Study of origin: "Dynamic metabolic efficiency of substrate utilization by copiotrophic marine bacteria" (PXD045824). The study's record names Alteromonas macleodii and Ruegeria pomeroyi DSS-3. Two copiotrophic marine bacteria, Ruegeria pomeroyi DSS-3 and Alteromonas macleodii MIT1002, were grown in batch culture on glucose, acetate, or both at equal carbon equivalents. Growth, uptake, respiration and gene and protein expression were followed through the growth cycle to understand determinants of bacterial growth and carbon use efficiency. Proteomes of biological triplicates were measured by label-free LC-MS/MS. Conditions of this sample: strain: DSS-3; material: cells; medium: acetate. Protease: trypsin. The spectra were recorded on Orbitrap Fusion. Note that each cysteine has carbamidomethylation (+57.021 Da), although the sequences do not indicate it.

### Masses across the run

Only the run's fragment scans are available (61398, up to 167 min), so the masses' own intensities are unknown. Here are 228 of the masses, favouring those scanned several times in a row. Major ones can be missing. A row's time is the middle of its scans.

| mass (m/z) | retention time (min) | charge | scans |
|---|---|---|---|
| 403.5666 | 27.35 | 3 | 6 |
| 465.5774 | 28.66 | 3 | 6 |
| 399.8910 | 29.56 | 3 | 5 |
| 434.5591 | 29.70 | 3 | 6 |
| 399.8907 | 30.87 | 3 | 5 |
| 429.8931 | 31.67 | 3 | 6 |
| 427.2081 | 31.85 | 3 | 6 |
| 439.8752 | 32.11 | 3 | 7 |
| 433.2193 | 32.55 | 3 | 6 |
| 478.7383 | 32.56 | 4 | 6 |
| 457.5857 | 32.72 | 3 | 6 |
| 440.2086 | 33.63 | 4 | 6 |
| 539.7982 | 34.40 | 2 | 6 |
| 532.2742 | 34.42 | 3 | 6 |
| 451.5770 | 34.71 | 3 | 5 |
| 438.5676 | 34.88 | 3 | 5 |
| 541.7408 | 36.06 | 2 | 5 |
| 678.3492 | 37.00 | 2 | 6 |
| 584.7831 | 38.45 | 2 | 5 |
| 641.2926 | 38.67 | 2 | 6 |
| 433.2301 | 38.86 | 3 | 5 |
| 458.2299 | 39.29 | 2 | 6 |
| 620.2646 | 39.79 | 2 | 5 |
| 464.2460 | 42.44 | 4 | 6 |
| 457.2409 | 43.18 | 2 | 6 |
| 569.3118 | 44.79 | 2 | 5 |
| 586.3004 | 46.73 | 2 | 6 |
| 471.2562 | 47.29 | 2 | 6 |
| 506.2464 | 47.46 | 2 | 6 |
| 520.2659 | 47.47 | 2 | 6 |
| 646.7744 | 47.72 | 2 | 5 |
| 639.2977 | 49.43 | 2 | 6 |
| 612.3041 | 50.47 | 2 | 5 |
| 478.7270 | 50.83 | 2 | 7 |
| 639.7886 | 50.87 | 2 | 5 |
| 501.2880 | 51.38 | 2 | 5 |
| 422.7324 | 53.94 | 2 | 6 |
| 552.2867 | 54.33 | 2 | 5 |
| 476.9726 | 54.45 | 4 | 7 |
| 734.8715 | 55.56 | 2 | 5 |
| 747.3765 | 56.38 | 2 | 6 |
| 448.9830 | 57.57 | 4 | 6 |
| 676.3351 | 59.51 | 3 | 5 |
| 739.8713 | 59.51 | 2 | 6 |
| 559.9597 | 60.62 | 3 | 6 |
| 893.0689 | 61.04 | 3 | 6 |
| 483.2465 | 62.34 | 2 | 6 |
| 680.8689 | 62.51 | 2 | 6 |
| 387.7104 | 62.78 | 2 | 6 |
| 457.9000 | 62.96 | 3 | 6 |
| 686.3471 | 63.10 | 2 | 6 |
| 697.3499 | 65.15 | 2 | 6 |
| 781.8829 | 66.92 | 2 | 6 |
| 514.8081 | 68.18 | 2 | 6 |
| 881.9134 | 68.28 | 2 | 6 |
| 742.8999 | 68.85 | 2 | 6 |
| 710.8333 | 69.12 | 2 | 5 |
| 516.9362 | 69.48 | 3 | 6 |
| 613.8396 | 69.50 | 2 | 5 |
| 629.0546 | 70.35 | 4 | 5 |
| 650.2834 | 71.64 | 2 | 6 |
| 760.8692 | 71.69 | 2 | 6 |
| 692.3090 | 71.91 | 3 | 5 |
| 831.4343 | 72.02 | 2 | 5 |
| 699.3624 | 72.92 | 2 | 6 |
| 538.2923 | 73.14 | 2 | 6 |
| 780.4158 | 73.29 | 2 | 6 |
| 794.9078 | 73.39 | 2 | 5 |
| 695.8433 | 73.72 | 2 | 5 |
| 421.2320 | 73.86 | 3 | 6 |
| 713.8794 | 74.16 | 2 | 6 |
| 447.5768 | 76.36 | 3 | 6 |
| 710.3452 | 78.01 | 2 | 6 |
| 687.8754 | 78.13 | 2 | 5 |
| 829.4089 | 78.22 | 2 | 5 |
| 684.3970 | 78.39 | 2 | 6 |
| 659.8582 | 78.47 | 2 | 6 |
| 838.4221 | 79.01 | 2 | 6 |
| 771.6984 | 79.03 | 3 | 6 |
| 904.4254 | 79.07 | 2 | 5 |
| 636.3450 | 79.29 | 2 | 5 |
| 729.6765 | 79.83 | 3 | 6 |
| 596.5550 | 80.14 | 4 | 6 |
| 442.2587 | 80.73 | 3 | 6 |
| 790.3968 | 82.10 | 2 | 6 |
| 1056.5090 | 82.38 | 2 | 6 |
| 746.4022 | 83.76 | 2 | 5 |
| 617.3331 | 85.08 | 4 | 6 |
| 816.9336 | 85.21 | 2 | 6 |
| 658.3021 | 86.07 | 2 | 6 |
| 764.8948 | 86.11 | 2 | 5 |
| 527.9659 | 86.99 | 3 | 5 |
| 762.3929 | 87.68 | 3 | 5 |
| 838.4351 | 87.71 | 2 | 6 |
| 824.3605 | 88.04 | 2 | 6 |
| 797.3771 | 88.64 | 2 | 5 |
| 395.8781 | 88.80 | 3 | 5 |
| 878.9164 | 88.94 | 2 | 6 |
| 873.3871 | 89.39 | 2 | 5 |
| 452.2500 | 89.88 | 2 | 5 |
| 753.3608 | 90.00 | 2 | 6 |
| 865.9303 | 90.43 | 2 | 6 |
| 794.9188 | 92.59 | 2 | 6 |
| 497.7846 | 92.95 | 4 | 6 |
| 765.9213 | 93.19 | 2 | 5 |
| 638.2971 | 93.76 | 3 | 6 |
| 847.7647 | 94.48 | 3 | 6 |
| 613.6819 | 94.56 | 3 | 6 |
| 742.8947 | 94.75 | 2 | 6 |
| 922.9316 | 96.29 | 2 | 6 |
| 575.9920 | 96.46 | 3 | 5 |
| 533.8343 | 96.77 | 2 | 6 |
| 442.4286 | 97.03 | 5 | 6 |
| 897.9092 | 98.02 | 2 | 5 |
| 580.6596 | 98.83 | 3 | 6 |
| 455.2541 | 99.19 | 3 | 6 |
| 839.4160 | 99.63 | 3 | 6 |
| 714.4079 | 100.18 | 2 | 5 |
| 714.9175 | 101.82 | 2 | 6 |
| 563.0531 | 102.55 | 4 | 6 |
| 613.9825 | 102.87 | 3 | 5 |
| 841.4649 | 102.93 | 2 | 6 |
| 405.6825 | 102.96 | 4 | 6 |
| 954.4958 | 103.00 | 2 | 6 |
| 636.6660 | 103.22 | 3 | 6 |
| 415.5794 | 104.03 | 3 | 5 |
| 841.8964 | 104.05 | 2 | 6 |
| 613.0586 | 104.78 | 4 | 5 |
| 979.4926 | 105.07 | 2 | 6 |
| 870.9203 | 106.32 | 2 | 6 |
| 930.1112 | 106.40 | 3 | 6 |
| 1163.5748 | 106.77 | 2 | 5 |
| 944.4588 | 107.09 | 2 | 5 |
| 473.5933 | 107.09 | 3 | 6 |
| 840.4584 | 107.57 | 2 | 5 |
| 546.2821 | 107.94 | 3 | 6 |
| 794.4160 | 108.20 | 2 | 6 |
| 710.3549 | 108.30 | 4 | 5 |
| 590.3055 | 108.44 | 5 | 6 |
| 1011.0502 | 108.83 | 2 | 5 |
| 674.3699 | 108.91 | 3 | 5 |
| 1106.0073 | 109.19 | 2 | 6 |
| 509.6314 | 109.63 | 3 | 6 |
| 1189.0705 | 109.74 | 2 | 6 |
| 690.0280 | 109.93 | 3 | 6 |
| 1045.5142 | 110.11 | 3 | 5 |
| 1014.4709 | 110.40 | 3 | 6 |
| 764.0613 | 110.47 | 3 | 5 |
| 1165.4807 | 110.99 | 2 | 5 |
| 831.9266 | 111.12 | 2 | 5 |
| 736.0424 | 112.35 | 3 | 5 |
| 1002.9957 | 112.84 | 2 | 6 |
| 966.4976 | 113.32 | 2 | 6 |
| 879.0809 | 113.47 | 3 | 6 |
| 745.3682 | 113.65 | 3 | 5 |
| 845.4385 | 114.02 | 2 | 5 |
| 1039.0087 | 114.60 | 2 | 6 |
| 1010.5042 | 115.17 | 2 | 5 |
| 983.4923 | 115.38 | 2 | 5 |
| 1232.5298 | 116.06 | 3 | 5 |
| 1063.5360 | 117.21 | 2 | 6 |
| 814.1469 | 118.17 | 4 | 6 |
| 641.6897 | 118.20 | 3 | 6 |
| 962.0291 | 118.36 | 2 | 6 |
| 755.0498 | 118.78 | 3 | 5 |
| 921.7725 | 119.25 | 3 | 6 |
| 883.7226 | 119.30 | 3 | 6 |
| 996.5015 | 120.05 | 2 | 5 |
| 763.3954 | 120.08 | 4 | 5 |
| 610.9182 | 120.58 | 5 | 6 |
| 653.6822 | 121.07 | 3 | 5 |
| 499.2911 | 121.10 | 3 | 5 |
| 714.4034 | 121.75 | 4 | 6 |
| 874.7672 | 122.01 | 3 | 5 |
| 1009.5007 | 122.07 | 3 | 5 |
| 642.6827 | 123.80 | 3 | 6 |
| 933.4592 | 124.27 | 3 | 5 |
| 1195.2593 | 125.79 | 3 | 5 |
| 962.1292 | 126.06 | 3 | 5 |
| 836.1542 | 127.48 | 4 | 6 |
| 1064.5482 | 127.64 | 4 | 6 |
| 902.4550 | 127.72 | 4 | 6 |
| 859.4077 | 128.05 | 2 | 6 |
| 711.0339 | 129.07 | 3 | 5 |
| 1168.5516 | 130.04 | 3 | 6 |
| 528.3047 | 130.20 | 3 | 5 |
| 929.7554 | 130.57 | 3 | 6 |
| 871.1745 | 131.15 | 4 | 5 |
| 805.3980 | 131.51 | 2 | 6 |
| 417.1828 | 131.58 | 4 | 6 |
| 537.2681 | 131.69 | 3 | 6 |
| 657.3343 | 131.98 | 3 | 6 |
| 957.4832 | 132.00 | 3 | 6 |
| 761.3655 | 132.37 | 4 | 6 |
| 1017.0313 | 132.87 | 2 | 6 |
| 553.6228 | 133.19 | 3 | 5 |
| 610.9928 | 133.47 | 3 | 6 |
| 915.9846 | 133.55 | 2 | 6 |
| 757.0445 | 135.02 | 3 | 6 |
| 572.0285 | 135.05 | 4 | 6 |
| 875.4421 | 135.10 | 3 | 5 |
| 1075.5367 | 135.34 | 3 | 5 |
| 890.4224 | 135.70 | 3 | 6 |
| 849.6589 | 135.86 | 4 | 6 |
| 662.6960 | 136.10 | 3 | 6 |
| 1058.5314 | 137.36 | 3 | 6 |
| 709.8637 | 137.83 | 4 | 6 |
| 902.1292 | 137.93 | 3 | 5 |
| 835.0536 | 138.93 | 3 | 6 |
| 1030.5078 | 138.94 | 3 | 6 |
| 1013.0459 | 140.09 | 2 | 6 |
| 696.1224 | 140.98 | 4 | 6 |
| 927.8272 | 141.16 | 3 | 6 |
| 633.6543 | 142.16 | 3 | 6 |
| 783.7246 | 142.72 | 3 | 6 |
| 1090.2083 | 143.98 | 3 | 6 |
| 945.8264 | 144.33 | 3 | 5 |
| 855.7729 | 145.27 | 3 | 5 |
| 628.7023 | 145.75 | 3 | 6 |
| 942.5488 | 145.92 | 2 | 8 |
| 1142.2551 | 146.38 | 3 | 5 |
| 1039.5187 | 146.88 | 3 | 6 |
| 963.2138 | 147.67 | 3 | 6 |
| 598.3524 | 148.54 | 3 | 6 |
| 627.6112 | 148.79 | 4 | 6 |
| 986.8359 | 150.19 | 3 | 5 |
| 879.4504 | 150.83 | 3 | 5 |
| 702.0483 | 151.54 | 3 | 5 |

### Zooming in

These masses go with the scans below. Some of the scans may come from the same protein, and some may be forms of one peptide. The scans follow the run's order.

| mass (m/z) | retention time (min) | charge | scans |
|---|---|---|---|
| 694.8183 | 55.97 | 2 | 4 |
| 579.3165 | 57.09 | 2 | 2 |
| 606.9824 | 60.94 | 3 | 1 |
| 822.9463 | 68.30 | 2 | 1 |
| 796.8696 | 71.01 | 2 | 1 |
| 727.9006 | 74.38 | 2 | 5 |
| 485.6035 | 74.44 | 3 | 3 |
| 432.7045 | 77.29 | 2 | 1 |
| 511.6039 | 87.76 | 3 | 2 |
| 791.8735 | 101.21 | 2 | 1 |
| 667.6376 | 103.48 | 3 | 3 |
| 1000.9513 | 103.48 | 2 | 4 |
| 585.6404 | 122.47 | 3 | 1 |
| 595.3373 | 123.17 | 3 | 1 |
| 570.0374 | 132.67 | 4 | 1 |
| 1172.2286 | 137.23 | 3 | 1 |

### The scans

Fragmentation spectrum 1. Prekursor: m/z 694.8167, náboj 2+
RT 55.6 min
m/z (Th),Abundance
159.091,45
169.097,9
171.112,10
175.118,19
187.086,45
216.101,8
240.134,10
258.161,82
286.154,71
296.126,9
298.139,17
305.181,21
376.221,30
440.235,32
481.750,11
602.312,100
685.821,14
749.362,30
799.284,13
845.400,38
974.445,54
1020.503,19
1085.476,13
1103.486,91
Peak labels: imm. W = 159.091, a2 = 258.161, b2 = 286.154, int(PEA) = 298.139, y3 = 305.181, y4 = 376.221, y6 = 602.312, precursor-H2O++ = 685.821, y8 = 845.400, y9 = 974.445, y10-H2O = 1085.476, y10 = 1103.486
Peptide: VWEEENPEATGK
ID confidence: 99%

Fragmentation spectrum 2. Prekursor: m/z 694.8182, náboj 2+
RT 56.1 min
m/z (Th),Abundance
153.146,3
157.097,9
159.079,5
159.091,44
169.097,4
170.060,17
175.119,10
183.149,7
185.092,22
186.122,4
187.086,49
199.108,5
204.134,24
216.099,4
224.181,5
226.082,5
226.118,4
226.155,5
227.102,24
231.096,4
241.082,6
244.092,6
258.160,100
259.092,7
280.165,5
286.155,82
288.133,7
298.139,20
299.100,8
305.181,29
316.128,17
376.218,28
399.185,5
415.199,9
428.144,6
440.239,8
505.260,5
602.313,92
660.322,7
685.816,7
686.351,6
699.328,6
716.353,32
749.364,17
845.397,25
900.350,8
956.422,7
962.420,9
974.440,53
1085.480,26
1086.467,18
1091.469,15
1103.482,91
The same precursor as scan 1. Shared peaks include that scan's b2, y3, y4, y6, y8, y9 and y10.
Peak labels: imm. W = 159.091, y2-H2O = 186.122, int(PE-CO) = 199.108, y2 = 204.134, int(EN-CO) = 216.099, int(EN-H2O) = 226.082, int(PE) = 227.102, int(EE-CO) = 231.096, int(EE-H2O) = 241.082, int(EN) = 244.092, a2 = 258.160, int(EE) = 259.092, b2 = 286.155, int(WE-CO) = 288.133, int(PEA) = 298.139, y3 = 305.181, int(WE) = 316.128, y4 = 376.218, int(PEAT) = 399.185, b3 = 415.199, y5 = 505.260, y6 = 602.313, precursor-H2O++ = 685.816, y7-NH3 = 699.328, y7 = 716.353, y8 = 845.397, y9-H2O = 956.422, y9 = 974.440, y10-H2O = 1085.480, y10 = 1103.482
Peptide: VWEEENPEATGK
ID confidence: 99%

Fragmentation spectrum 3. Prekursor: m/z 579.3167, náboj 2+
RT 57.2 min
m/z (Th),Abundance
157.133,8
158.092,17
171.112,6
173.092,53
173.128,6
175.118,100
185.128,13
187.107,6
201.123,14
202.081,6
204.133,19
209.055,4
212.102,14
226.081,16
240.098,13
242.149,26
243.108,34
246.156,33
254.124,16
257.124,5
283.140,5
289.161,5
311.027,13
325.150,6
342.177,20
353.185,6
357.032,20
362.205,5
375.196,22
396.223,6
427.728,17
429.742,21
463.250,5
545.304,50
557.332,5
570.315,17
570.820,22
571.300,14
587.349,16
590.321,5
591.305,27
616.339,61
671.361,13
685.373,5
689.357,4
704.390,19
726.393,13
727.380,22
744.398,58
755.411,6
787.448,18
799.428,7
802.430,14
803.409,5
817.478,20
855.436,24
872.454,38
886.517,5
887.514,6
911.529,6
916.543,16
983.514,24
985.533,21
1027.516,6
Peak labels: int(AL-CO) = 157.133, y1-NH3 = 158.092, int(GI) = 171.112, b2 = 173.092, y1 = 175.118, int(AL) = 185.128, int(LQ) = 242.149, y2 = 246.156, int(QQ) = 257.124, y3 = 375.196, b4-H2O = 396.223, y8-H2O++ = 427.728, y5 = 545.304, precursor-H2O++ = 570.315, precursor-H2O++ isotope = 570.820, y6 = 616.339, y7-H2O = 726.393, y7 = 744.398, y8-NH3 = 855.436, y8 = 872.454, b10 = 983.514, y9 = 985.533
Peptide: TALQQAGIEAR
ID confidence: 99%
Probably co-isolated: NQVLLGATGTGK [z=2] - y2 = 204.133, b2 = 243.108, b3 = 342.177, y4 = 362.205, y5 = 463.250, y7 = 591.305, y8 = 704.390, y9 = 817.478, y10 = 916.543

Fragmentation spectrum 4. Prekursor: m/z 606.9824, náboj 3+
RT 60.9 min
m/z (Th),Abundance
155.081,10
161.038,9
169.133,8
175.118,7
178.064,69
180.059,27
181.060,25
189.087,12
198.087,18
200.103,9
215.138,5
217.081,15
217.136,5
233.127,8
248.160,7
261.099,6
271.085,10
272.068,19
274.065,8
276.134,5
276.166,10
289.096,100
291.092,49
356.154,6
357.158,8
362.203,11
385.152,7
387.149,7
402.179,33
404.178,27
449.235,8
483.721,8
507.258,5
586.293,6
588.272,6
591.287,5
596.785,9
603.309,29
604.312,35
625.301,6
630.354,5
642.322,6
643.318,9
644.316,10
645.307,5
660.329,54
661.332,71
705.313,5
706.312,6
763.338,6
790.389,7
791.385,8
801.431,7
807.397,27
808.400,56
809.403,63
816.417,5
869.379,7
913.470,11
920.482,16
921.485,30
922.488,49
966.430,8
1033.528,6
Peak labels: y1 = 175.118, b3 = 200.103, b13-H2O++ = 586.293, y6 = 630.354, y8 = 816.417, y9 = 913.470
Peptide: GAAVVATHQAPGEAAALER
ID confidence: 35%

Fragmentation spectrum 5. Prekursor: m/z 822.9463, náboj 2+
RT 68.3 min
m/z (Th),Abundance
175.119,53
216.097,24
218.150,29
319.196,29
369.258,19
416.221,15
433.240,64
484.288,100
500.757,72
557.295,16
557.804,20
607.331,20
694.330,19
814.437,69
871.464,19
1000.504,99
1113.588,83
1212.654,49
Peak labels: int(NT) = 216.097, y2 = 218.150, y3 = 319.196, b3 = 369.258, y4 = 433.240, b4 = 484.288, b9++ = 500.757, b10++ = 557.295, precursor-NH3++ = 814.437, b8 = 871.464, b9 = 1000.504, b10 = 1113.588, b11 = 1212.654
Peptide: RVLDASTQEIVNTAK
ID confidence: 99%

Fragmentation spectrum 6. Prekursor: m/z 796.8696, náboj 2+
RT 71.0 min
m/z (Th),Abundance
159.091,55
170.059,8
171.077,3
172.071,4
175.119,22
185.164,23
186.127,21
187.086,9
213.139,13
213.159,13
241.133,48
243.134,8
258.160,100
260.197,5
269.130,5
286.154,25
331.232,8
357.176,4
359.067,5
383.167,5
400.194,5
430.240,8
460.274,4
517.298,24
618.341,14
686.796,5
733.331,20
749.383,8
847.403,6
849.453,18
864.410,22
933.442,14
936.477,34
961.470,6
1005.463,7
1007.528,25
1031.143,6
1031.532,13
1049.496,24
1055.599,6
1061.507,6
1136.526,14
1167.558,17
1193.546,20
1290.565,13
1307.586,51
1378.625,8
Peak labels: imm. W = 159.091, int(NG) = 172.071, a2 = 258.160, y2 = 260.197, b2 = 286.154, y3 = 331.232, b3-NH3 = 383.167, b3 = 400.194, y4 = 460.274, y5 = 517.298, y6 = 618.341, y7 = 749.383, y8 = 864.410, y10 = 1049.496, y11 = 1136.526, y12 = 1193.546, y13-NH3 = 1290.565, y13 = 1307.586
Peptide: WVNGSGQDMTGEALK
ID confidence: 99%

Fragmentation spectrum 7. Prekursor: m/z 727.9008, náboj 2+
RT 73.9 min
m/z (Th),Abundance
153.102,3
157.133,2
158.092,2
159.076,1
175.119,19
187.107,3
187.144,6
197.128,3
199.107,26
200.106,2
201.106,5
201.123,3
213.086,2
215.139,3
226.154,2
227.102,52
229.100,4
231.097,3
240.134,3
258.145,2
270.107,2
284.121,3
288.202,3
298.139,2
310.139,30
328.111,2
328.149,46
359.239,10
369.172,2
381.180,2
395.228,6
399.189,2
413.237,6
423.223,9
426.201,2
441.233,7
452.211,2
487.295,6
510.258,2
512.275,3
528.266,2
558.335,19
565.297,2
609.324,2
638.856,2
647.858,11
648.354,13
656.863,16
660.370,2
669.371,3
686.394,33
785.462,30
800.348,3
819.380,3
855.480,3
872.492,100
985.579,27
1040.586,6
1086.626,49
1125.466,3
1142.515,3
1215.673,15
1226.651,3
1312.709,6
Peak labels: y1-NH3 = 158.092, y1 = 175.119, int(SV) = 187.107, int(TI-CO) = 187.144, int(TI-H2O) = 197.128, int(PE-CO) = 199.107, int(IS) = 201.123, int(ET-H2O) = 213.086, int(TI) = 215.139, int(PE) = 227.102, int(ET) = 231.097, b3 = 240.134, y2 = 288.202, int(APE) = 298.139, int(PET-H2O) = 310.139, int(PET) = 328.149, y3 = 359.239, b4 = 369.172, int(APET) = 399.189, int(PETI) = 441.233, b5-H2O = 452.211, y4 = 487.295, int(PETIS) = 528.266, y5 = 558.335, b6-H2O = 565.297, y12-H2O++ = 647.858, y12-NH3++ = 648.354, y12++ = 656.863, y6-NH3 = 669.371, y6 = 686.394, y7 = 785.462, y8 = 872.492, y9 = 985.579, y10 = 1086.626, y11 = 1215.673, y12 = 1312.709
Peptide: AAPETISVQAQALR
ID confidence: 99%

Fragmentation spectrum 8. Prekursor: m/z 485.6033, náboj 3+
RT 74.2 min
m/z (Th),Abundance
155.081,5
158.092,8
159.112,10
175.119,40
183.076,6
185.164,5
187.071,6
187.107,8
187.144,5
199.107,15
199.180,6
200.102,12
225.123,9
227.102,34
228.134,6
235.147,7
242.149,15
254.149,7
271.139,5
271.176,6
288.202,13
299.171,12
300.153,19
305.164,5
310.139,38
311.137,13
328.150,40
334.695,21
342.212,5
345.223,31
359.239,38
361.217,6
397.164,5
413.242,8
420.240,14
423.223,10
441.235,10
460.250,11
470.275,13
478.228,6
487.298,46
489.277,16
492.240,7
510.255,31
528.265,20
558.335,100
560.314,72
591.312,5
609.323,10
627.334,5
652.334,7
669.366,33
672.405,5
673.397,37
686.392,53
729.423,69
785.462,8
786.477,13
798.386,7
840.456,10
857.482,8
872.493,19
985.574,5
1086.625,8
Same neutral mass as scan 7, at another charge and at about the same time. Shared peaks include that scan's y3, y4, y5, y6, y7, y8, y9 and y10.
Peak labels: y1-NH3 = 158.092, y1 = 175.119, int(AQA) = 271.139, y2-NH3 = 271.176, y2 = 288.202, int(VQA) = 299.171, int(PET-H2O) = 310.139, int(PET) = 328.150, y3-NH3 = 342.212, y3 = 359.239, int(PETI) = 441.235, y4-NH3 = 470.275, y4 = 487.298, int(PETIS) = 528.265, y5 = 558.335, int(PETISV) = 627.334, b7-H2O = 652.334, y6-NH3 = 669.366, y6 = 686.392, y7 = 785.462, y8 = 872.493, y9 = 985.574, y10 = 1086.625
Peptide: AAPETISVQAQALR
ID confidence: 99%

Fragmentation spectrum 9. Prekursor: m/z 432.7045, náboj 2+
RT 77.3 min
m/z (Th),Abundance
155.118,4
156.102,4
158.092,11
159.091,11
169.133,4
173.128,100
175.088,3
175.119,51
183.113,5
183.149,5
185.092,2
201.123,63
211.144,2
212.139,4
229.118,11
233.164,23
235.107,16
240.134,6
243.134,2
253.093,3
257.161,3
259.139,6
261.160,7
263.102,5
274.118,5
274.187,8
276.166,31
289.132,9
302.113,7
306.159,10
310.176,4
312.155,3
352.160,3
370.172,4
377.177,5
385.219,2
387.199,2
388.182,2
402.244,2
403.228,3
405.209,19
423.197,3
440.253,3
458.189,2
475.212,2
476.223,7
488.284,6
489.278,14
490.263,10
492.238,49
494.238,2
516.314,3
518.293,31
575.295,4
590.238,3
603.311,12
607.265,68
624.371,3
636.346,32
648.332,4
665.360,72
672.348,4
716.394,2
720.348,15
Peak labels: y1-NH3 = 158.092, y1 = 175.119, y2-NH3 = 259.139, y2 = 276.166, y3-H2O = 387.199, y3-NH3 = 388.182, y3 = 405.209, y4-NH3 = 475.212, y4 = 492.238, y6 = 648.332
Peptide: ESGVSETR
ID confidence: 90%
Alternatives: GSIDWMR [5%]
More than one sequence is compatible with the scan.

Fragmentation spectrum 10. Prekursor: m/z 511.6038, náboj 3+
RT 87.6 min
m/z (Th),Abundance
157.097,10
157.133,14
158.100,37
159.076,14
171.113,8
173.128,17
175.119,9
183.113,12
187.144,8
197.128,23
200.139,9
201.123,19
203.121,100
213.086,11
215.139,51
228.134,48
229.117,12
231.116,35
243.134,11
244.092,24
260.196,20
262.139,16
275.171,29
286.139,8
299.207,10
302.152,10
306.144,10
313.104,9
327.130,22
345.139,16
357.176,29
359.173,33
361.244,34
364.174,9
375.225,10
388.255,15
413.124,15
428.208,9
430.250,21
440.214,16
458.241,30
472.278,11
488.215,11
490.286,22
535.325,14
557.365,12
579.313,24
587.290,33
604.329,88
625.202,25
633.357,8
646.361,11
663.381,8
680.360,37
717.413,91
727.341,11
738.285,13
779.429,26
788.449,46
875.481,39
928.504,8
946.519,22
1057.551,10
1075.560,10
Peak labels: int(GV) = 157.097, int(AS) = 159.076, int(VA) = 171.113, int(TL-CO) = 187.144, int(TL-H2O) = 197.128, int(LN-CO) = 200.139, int(VE-CO) = 201.123, a2 = 203.121, int(TL) = 215.139, int(LN) = 228.134, int(VE) = 229.117, b2 = 231.116, int(NE) = 244.092, y2 = 260.196, int(GVE) = 286.139, b3 = 302.152, int(NET-H2O) = 327.130, int(NET) = 345.139, int(LNE) = 357.176, b4 = 359.173, y3 = 361.244, a5 = 430.250, b5 = 458.241, y4-H2O = 472.278, y4 = 490.286, b6 = 587.290, y5 = 604.329, y6 = 717.413, b8-H2O = 727.341, y7 = 788.449, y8 = 875.481, y9-H2O = 928.504, y9 = 946.519, y10-H2O = 1057.551, y10 = 1075.560
Peptide: MVAGVEASALNETLK
ID confidence: 99%

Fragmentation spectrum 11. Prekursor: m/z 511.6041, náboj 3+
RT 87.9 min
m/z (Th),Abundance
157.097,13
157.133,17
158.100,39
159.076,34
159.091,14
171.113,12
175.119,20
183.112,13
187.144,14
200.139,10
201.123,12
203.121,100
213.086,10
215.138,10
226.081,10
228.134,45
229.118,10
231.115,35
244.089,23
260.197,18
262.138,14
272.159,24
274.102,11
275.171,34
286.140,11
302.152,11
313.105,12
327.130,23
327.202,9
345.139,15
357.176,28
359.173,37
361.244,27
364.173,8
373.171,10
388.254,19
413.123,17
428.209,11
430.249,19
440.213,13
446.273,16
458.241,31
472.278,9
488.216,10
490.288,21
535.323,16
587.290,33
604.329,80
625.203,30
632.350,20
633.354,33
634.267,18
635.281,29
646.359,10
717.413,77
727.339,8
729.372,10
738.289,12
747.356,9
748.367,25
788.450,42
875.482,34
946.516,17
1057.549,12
Same precursor as scan 10 and at about the same time. The peaks in common include that scan's y2, y3, y4, y5, y6, y7, y8 and y9.
Peak labels: int(GV) = 157.097, int(AS) = 159.076, int(VA) = 171.113, int(TL-CO) = 187.144, int(LN-CO) = 200.139, int(VE-CO) = 201.123, a2 = 203.121, int(TL) = 215.138, int(LN) = 228.134, int(VE) = 229.118, b2 = 231.115, y2 = 260.197, int(SAL) = 272.159, int(GVE) = 286.140, b3 = 302.152, int(NET-H2O) = 327.130, int(VAGV) = 327.202, int(NET) = 345.139, int(LNE) = 357.176, b4 = 359.173, y3 = 361.244, a5 = 430.249, b5 = 458.241, y4-H2O = 472.278, y4 = 490.288, b6 = 587.290, y5 = 604.329, y6 = 717.413, b8-H2O = 727.339, y7 = 788.450, y8 = 875.482, y9 = 946.516, y10-H2O = 1057.549
Peptide: MVAGVEASALNETLK
ID confidence: 99%

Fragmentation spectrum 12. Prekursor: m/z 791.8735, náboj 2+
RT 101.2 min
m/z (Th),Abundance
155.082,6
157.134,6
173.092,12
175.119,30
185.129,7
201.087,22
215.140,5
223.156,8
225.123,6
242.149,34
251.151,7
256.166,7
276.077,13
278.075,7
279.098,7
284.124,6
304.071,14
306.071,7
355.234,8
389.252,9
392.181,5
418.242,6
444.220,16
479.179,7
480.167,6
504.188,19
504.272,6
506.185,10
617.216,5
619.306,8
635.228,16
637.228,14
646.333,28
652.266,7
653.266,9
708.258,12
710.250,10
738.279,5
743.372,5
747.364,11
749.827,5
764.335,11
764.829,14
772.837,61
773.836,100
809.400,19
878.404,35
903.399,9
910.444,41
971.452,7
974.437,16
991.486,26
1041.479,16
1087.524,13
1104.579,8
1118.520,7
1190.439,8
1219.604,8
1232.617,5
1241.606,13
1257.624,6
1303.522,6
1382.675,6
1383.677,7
Peak labels: a2 = 173.092, y1 = 175.119, b2 = 201.087, y3 = 389.252, int(YDL) = 392.181, b4 = 479.179, y4 = 504.272, y5 = 619.306, y6 = 747.364, y7 = 878.404, y8 = 991.486, y9 = 1104.579, y10 = 1219.604, y11 = 1382.675, y11 isotope = 1383.677
Peptide: AEYDLLMQDDTLR
ID confidence: 99%

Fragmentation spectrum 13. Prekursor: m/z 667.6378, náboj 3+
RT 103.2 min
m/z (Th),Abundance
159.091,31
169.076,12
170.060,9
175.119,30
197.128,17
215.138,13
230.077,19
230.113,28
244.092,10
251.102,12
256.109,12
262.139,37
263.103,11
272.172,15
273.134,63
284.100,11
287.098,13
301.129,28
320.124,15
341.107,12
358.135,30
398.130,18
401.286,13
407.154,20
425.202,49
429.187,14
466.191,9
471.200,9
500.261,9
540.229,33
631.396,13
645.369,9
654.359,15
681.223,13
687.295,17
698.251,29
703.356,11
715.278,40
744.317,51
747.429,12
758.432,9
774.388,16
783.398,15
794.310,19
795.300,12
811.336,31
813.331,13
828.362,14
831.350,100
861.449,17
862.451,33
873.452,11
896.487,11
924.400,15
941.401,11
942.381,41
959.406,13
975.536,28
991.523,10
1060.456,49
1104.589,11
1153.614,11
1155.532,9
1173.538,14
Peak labels: imm. W = 159.091, int(LT-H2O) = 197.128, int(LT) = 215.138, int(DN) = 230.077, int(TQ) = 230.113, int(QD) = 244.092, y2 = 262.139, int(FD) = 263.103, a2 = 273.134, b2-NH3 = 284.100, int(DNG) = 287.098, b2 = 301.129, int(GFD) = 320.124, int(QDN) = 358.135, int(SGFD) = 407.154, y3 = 425.202, b3 = 429.187, y8-H2O++ = 471.200, y4 = 540.229, y5 = 687.295, b6-NH3 = 698.251, b6 = 715.278, y6 = 744.317, b7-NH3 = 811.336, b7 = 828.362, y7 = 831.350, y8-H2O = 941.401, y8-NH3 = 942.381, y8 = 959.406, y9 = 1060.456, y10-H2O = 1155.532, y10 = 1173.538
Peptide: NWQDNGLLTQSGFDYDK
ID confidence: 99%
Probably co-isolated: KALFANMAGSLIEHEQIK [z=3] - b6 = 645.369, y5 = 654.359, y6 = 783.398, y7 = 896.487, b11 = 1104.589, y10 = 1153.614

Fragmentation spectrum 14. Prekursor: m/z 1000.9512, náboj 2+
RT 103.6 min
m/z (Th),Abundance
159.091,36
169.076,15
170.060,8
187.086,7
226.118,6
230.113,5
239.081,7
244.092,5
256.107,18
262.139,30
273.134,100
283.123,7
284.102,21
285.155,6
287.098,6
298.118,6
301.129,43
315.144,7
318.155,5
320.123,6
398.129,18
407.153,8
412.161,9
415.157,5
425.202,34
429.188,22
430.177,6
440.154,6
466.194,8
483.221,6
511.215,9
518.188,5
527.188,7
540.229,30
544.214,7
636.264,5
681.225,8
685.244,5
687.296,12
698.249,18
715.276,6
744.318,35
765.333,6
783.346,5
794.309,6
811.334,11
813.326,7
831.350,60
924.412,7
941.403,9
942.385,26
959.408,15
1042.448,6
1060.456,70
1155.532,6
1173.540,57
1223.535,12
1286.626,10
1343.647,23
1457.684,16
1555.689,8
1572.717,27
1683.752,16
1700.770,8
Same neutral mass as scan 13, in a different charge state and at about the same time. The peaks in common include scan 13's y3, y4, y5, y6, y7, y8, y9 and y10.
Peak labels: imm. W = 159.091, int(TQ) = 230.113, int(QD) = 244.092, y2 = 262.139, a2 = 273.134, b2-NH3 = 284.102, int(NGL) = 285.155, int(DNG) = 287.098, b2 = 301.129, int(WQ) = 315.144, int(GFD) = 320.123, int(SGFD) = 407.153, b3-NH3 = 412.161, int(QDNG) = 415.157, y3 = 425.202, b3 = 429.188, b4-NH3 = 527.188, y4 = 540.229, b4 = 544.214, y5 = 687.296, b6-NH3 = 698.249, b6 = 715.276, y6 = 744.318, b7-NH3 = 811.334, y7 = 831.350, b8-NH3 = 924.412, y8-H2O = 941.403, y8-NH3 = 942.385, y8 = 959.408, y9-H2O = 1042.448, y9 = 1060.456, y10-H2O = 1155.532, y10 = 1173.540, y11 = 1286.626, y12 = 1343.647, y13 = 1457.684, y14-NH3 = 1555.689, y14 = 1572.717, y15-NH3 = 1683.752, y15 = 1700.770
Peptide: NWQDNGLLTQSGFDYDK
ID confidence: 99%

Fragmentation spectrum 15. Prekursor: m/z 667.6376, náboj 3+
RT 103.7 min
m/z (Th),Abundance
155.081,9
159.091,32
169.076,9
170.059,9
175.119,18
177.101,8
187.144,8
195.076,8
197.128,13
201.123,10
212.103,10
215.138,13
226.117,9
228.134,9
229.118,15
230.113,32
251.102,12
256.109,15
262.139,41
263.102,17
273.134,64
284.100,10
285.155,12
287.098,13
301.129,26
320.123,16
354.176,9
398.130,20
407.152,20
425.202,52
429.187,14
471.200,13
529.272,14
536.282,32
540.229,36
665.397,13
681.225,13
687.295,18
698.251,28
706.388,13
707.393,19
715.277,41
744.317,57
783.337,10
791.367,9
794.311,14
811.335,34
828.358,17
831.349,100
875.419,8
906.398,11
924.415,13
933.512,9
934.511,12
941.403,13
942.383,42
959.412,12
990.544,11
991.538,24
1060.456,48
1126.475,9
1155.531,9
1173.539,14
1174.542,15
The same precursor as scan 13. Recurring here: that scan's y3, y4, y5, y6, y7, y8, y9 and y10.
Peak labels: imm. W = 159.091, int(LT-CO) = 187.144, int(LT-H2O) = 197.128, int(TQ-H2O) = 212.103, int(LT) = 215.138, int(TQ) = 230.113, y2 = 262.139, int(FD) = 263.102, a2 = 273.134, b2-NH3 = 284.100, int(NGL) = 285.155, int(DNG) = 287.098, b2 = 301.129, int(GFD) = 320.123, y3 = 425.202, b3 = 429.187, y8-H2O++ = 471.200, y4 = 540.229, y5 = 687.295, b6-NH3 = 698.251, b6 = 715.277, y6 = 744.317, b7-NH3 = 811.335, b7 = 828.358, y7 = 831.349, b8-NH3 = 924.415, y8-H2O = 941.403, y8-NH3 = 942.383, y8 = 959.412, y9 = 1060.456, y10-H2O = 1155.531, y10 = 1173.539, y10 isotope = 1174.542
Peptide: NWQDNGLLTQSGFDYDK
ID confidence: 99%

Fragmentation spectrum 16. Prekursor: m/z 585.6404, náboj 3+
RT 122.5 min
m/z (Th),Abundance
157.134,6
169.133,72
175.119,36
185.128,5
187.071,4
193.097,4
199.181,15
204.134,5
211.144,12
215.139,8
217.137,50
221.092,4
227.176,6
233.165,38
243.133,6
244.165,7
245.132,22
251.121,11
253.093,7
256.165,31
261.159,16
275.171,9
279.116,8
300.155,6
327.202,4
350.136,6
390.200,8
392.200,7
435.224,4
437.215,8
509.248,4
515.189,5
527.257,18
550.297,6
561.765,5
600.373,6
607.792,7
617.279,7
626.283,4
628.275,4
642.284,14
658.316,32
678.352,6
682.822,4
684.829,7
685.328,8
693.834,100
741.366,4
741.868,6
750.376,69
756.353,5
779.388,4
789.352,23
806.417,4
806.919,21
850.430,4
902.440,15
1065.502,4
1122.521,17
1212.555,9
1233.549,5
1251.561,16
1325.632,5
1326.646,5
Peak labels: no assignments
Peptide: unknown
Some peaks fit a peptide that may have been co-isolated: LMFLEGYLFDHDAGK [z=3] - y2 = 204.134, b2 = 245.132, y3 = 275.171, y4 = 390.200, b3 = 392.200, y5 = 527.257, y6 = 642.284, y7 = 789.352, y8 = 902.440, y9 = 1065.502, y10 = 1122.521, y11 = 1251.561

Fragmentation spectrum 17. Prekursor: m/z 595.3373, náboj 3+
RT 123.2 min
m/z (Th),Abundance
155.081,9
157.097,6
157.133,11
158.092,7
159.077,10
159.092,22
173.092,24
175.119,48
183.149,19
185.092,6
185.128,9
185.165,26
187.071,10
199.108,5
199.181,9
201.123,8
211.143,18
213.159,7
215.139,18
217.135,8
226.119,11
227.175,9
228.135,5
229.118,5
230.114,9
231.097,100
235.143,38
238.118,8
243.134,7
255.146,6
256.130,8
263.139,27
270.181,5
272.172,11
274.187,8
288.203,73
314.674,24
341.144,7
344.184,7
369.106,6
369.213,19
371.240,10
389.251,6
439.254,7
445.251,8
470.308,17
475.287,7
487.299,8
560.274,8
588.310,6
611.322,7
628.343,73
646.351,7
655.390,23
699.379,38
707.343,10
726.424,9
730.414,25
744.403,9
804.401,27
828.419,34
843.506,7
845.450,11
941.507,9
Peak labels: int(PS-CO) = 157.097, int(AL-CO) = 157.133, y1-NH3 = 158.092, int(SA) = 159.077, y1 = 175.119, int(LP-CO) = 183.149, int(PS) = 185.092, int(AL) = 185.128, int(VL-CO) = 185.165, int(LL-CO) = 199.181, int(DL-CO) = 201.123, int(LP) = 211.143, int(VL) = 213.159, int(LE-CO) = 215.139, int(PQ) = 226.119, int(LL) = 227.175, int(DL) = 229.118, a2 = 235.143, int(PSA-H2O) = 238.118, int(LE) = 243.134, int(PSA) = 256.130, b2 = 263.139, y2 = 288.203, y5++ = 314.674, int(PQD) = 341.144, int(LPSA) = 369.213, b4 = 475.287, y5 = 628.343, y12-H2O++ = 646.351, y6 = 699.379, b7 = 730.414, y7 = 828.419, b8 = 843.506, y8 = 941.507
Peptide: YVVLPSALLEAPQDLR
ID confidence: 99%

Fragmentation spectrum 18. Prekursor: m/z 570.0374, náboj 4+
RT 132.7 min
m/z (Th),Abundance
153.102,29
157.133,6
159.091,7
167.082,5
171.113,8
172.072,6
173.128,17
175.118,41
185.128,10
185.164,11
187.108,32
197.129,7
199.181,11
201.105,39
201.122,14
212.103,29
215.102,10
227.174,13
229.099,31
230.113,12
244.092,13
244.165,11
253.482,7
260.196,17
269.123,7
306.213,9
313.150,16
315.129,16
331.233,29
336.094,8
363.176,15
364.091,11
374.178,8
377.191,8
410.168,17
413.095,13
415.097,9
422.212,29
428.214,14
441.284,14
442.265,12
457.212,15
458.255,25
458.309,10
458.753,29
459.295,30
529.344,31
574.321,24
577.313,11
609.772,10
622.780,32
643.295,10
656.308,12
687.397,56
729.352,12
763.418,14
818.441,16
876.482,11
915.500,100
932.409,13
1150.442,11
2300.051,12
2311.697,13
Peak labels: no assignments
Peptide: not identified

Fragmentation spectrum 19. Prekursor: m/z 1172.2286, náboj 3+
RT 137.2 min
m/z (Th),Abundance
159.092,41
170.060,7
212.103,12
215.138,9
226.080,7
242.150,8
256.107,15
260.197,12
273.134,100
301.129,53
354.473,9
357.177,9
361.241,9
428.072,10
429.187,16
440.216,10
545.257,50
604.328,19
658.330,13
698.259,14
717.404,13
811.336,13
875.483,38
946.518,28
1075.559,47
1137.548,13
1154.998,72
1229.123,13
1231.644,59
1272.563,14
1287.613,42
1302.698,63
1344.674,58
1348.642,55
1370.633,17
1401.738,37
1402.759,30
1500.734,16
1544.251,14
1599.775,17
Relative to scan 11, the neutral mass is about 1981.87 Da heavier. Recurring here: scan 11's y2, y3, y5, y6, y8 and y9.
Peak labels: imm. W = 159.092, int(LT) = 215.138, y2 = 260.197, a2 = 273.134, b2 = 301.129, int(LNE) = 357.177, y3 = 361.241, b3 = 429.187, y5 = 604.328, b6-NH3 = 698.259, y6 = 717.404, b7-NH3 = 811.336, y8 = 875.483, y9 = 946.518, y10 = 1075.559, y12 = 1231.644, y24++ = 1287.613, y13 = 1302.698, y14 = 1401.738
Peptide: NWQDNGLLTQSGFDYDKMVAGVEASALNETLK
ID confidence: 90%

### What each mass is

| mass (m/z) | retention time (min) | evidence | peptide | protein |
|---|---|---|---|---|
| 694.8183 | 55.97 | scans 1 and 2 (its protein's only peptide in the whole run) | VWEEENPEATGK | Lipoprotein (Q5LPB3) (rests on one peptide) |
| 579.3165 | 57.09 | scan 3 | TALQQAGIEAR | Deoxyribodipyrimidine photo-lyase (A0A850LI58) |
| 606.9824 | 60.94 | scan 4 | GAAVVATHQAPGEAAALER (only a guess) | Deoxyribodipyrimidine photo-lyase (A0A850LI58), if the peptide is right |
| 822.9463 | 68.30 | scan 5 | RVLDASTQEIVNTAK | rpsJ |
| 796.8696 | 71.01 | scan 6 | WVNGSGQDMTGEALK | Glycosyl transferase, group 2 family protein (Q5LQ47) |
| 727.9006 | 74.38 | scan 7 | AAPETISVQAQALR | Mucin-associated surface protein (Q5LSB3) |
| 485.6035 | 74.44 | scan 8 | AAPETISVQAQALR | Mucin-associated surface protein (Q5LSB3) |
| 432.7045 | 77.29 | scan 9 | ESGVSETR | Deoxyribodipyrimidine photo-lyase (A0A850LI58) |
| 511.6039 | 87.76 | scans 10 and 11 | MVAGVEASALNETLK | Mucin-associated surface protein (Q5LSB3) |
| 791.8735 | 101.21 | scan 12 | AEYDLLMQDDTLR | Glycosyl transferase, group 2 family protein (Q5LQ47) |
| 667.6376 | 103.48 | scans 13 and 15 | NWQDNGLLTQSGFDYDK | Mucin-associated surface protein (Q5LSB3) |
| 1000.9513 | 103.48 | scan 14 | NWQDNGLLTQSGFDYDK | Mucin-associated surface protein (Q5LSB3) |
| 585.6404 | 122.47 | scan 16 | unassigned | - |
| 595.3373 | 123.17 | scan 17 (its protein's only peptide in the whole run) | YVVLPSALLEAPQDLR | Peptidase M56 domain-containing protein (Q5LVT0) (rests on one peptide) |
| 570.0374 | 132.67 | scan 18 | unassigned | - |
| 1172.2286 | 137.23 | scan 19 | NWQDNGLLTQSGFDYDKMVAGVEASALNETLK | Mucin-associated surface protein (Q5LSB3) |

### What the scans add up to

- Scans 3 and 9: 2 peptides of Deoxyribodipyrimidine photo-lyase (HW564_11055, A0A850LI58). These scans cover residues 2-9 and 118-128 of its 485 residues. Scan 4 may belong here too.
- Scans 6 and 12: 2 peptides of Glycosyl transferase, group 2 family protein (SPO2649, Q5LQ47). These scans cover residues 645-659 and 730-742 of its 793 residues.
- Scans 7, 8, 10, 11, 13, 14, 15 and 19: 4 peptides of Mucin-associated surface protein (SPO1855, Q5LSB3). These scans cover residues 166-197 and 209-222 of its 227 residues.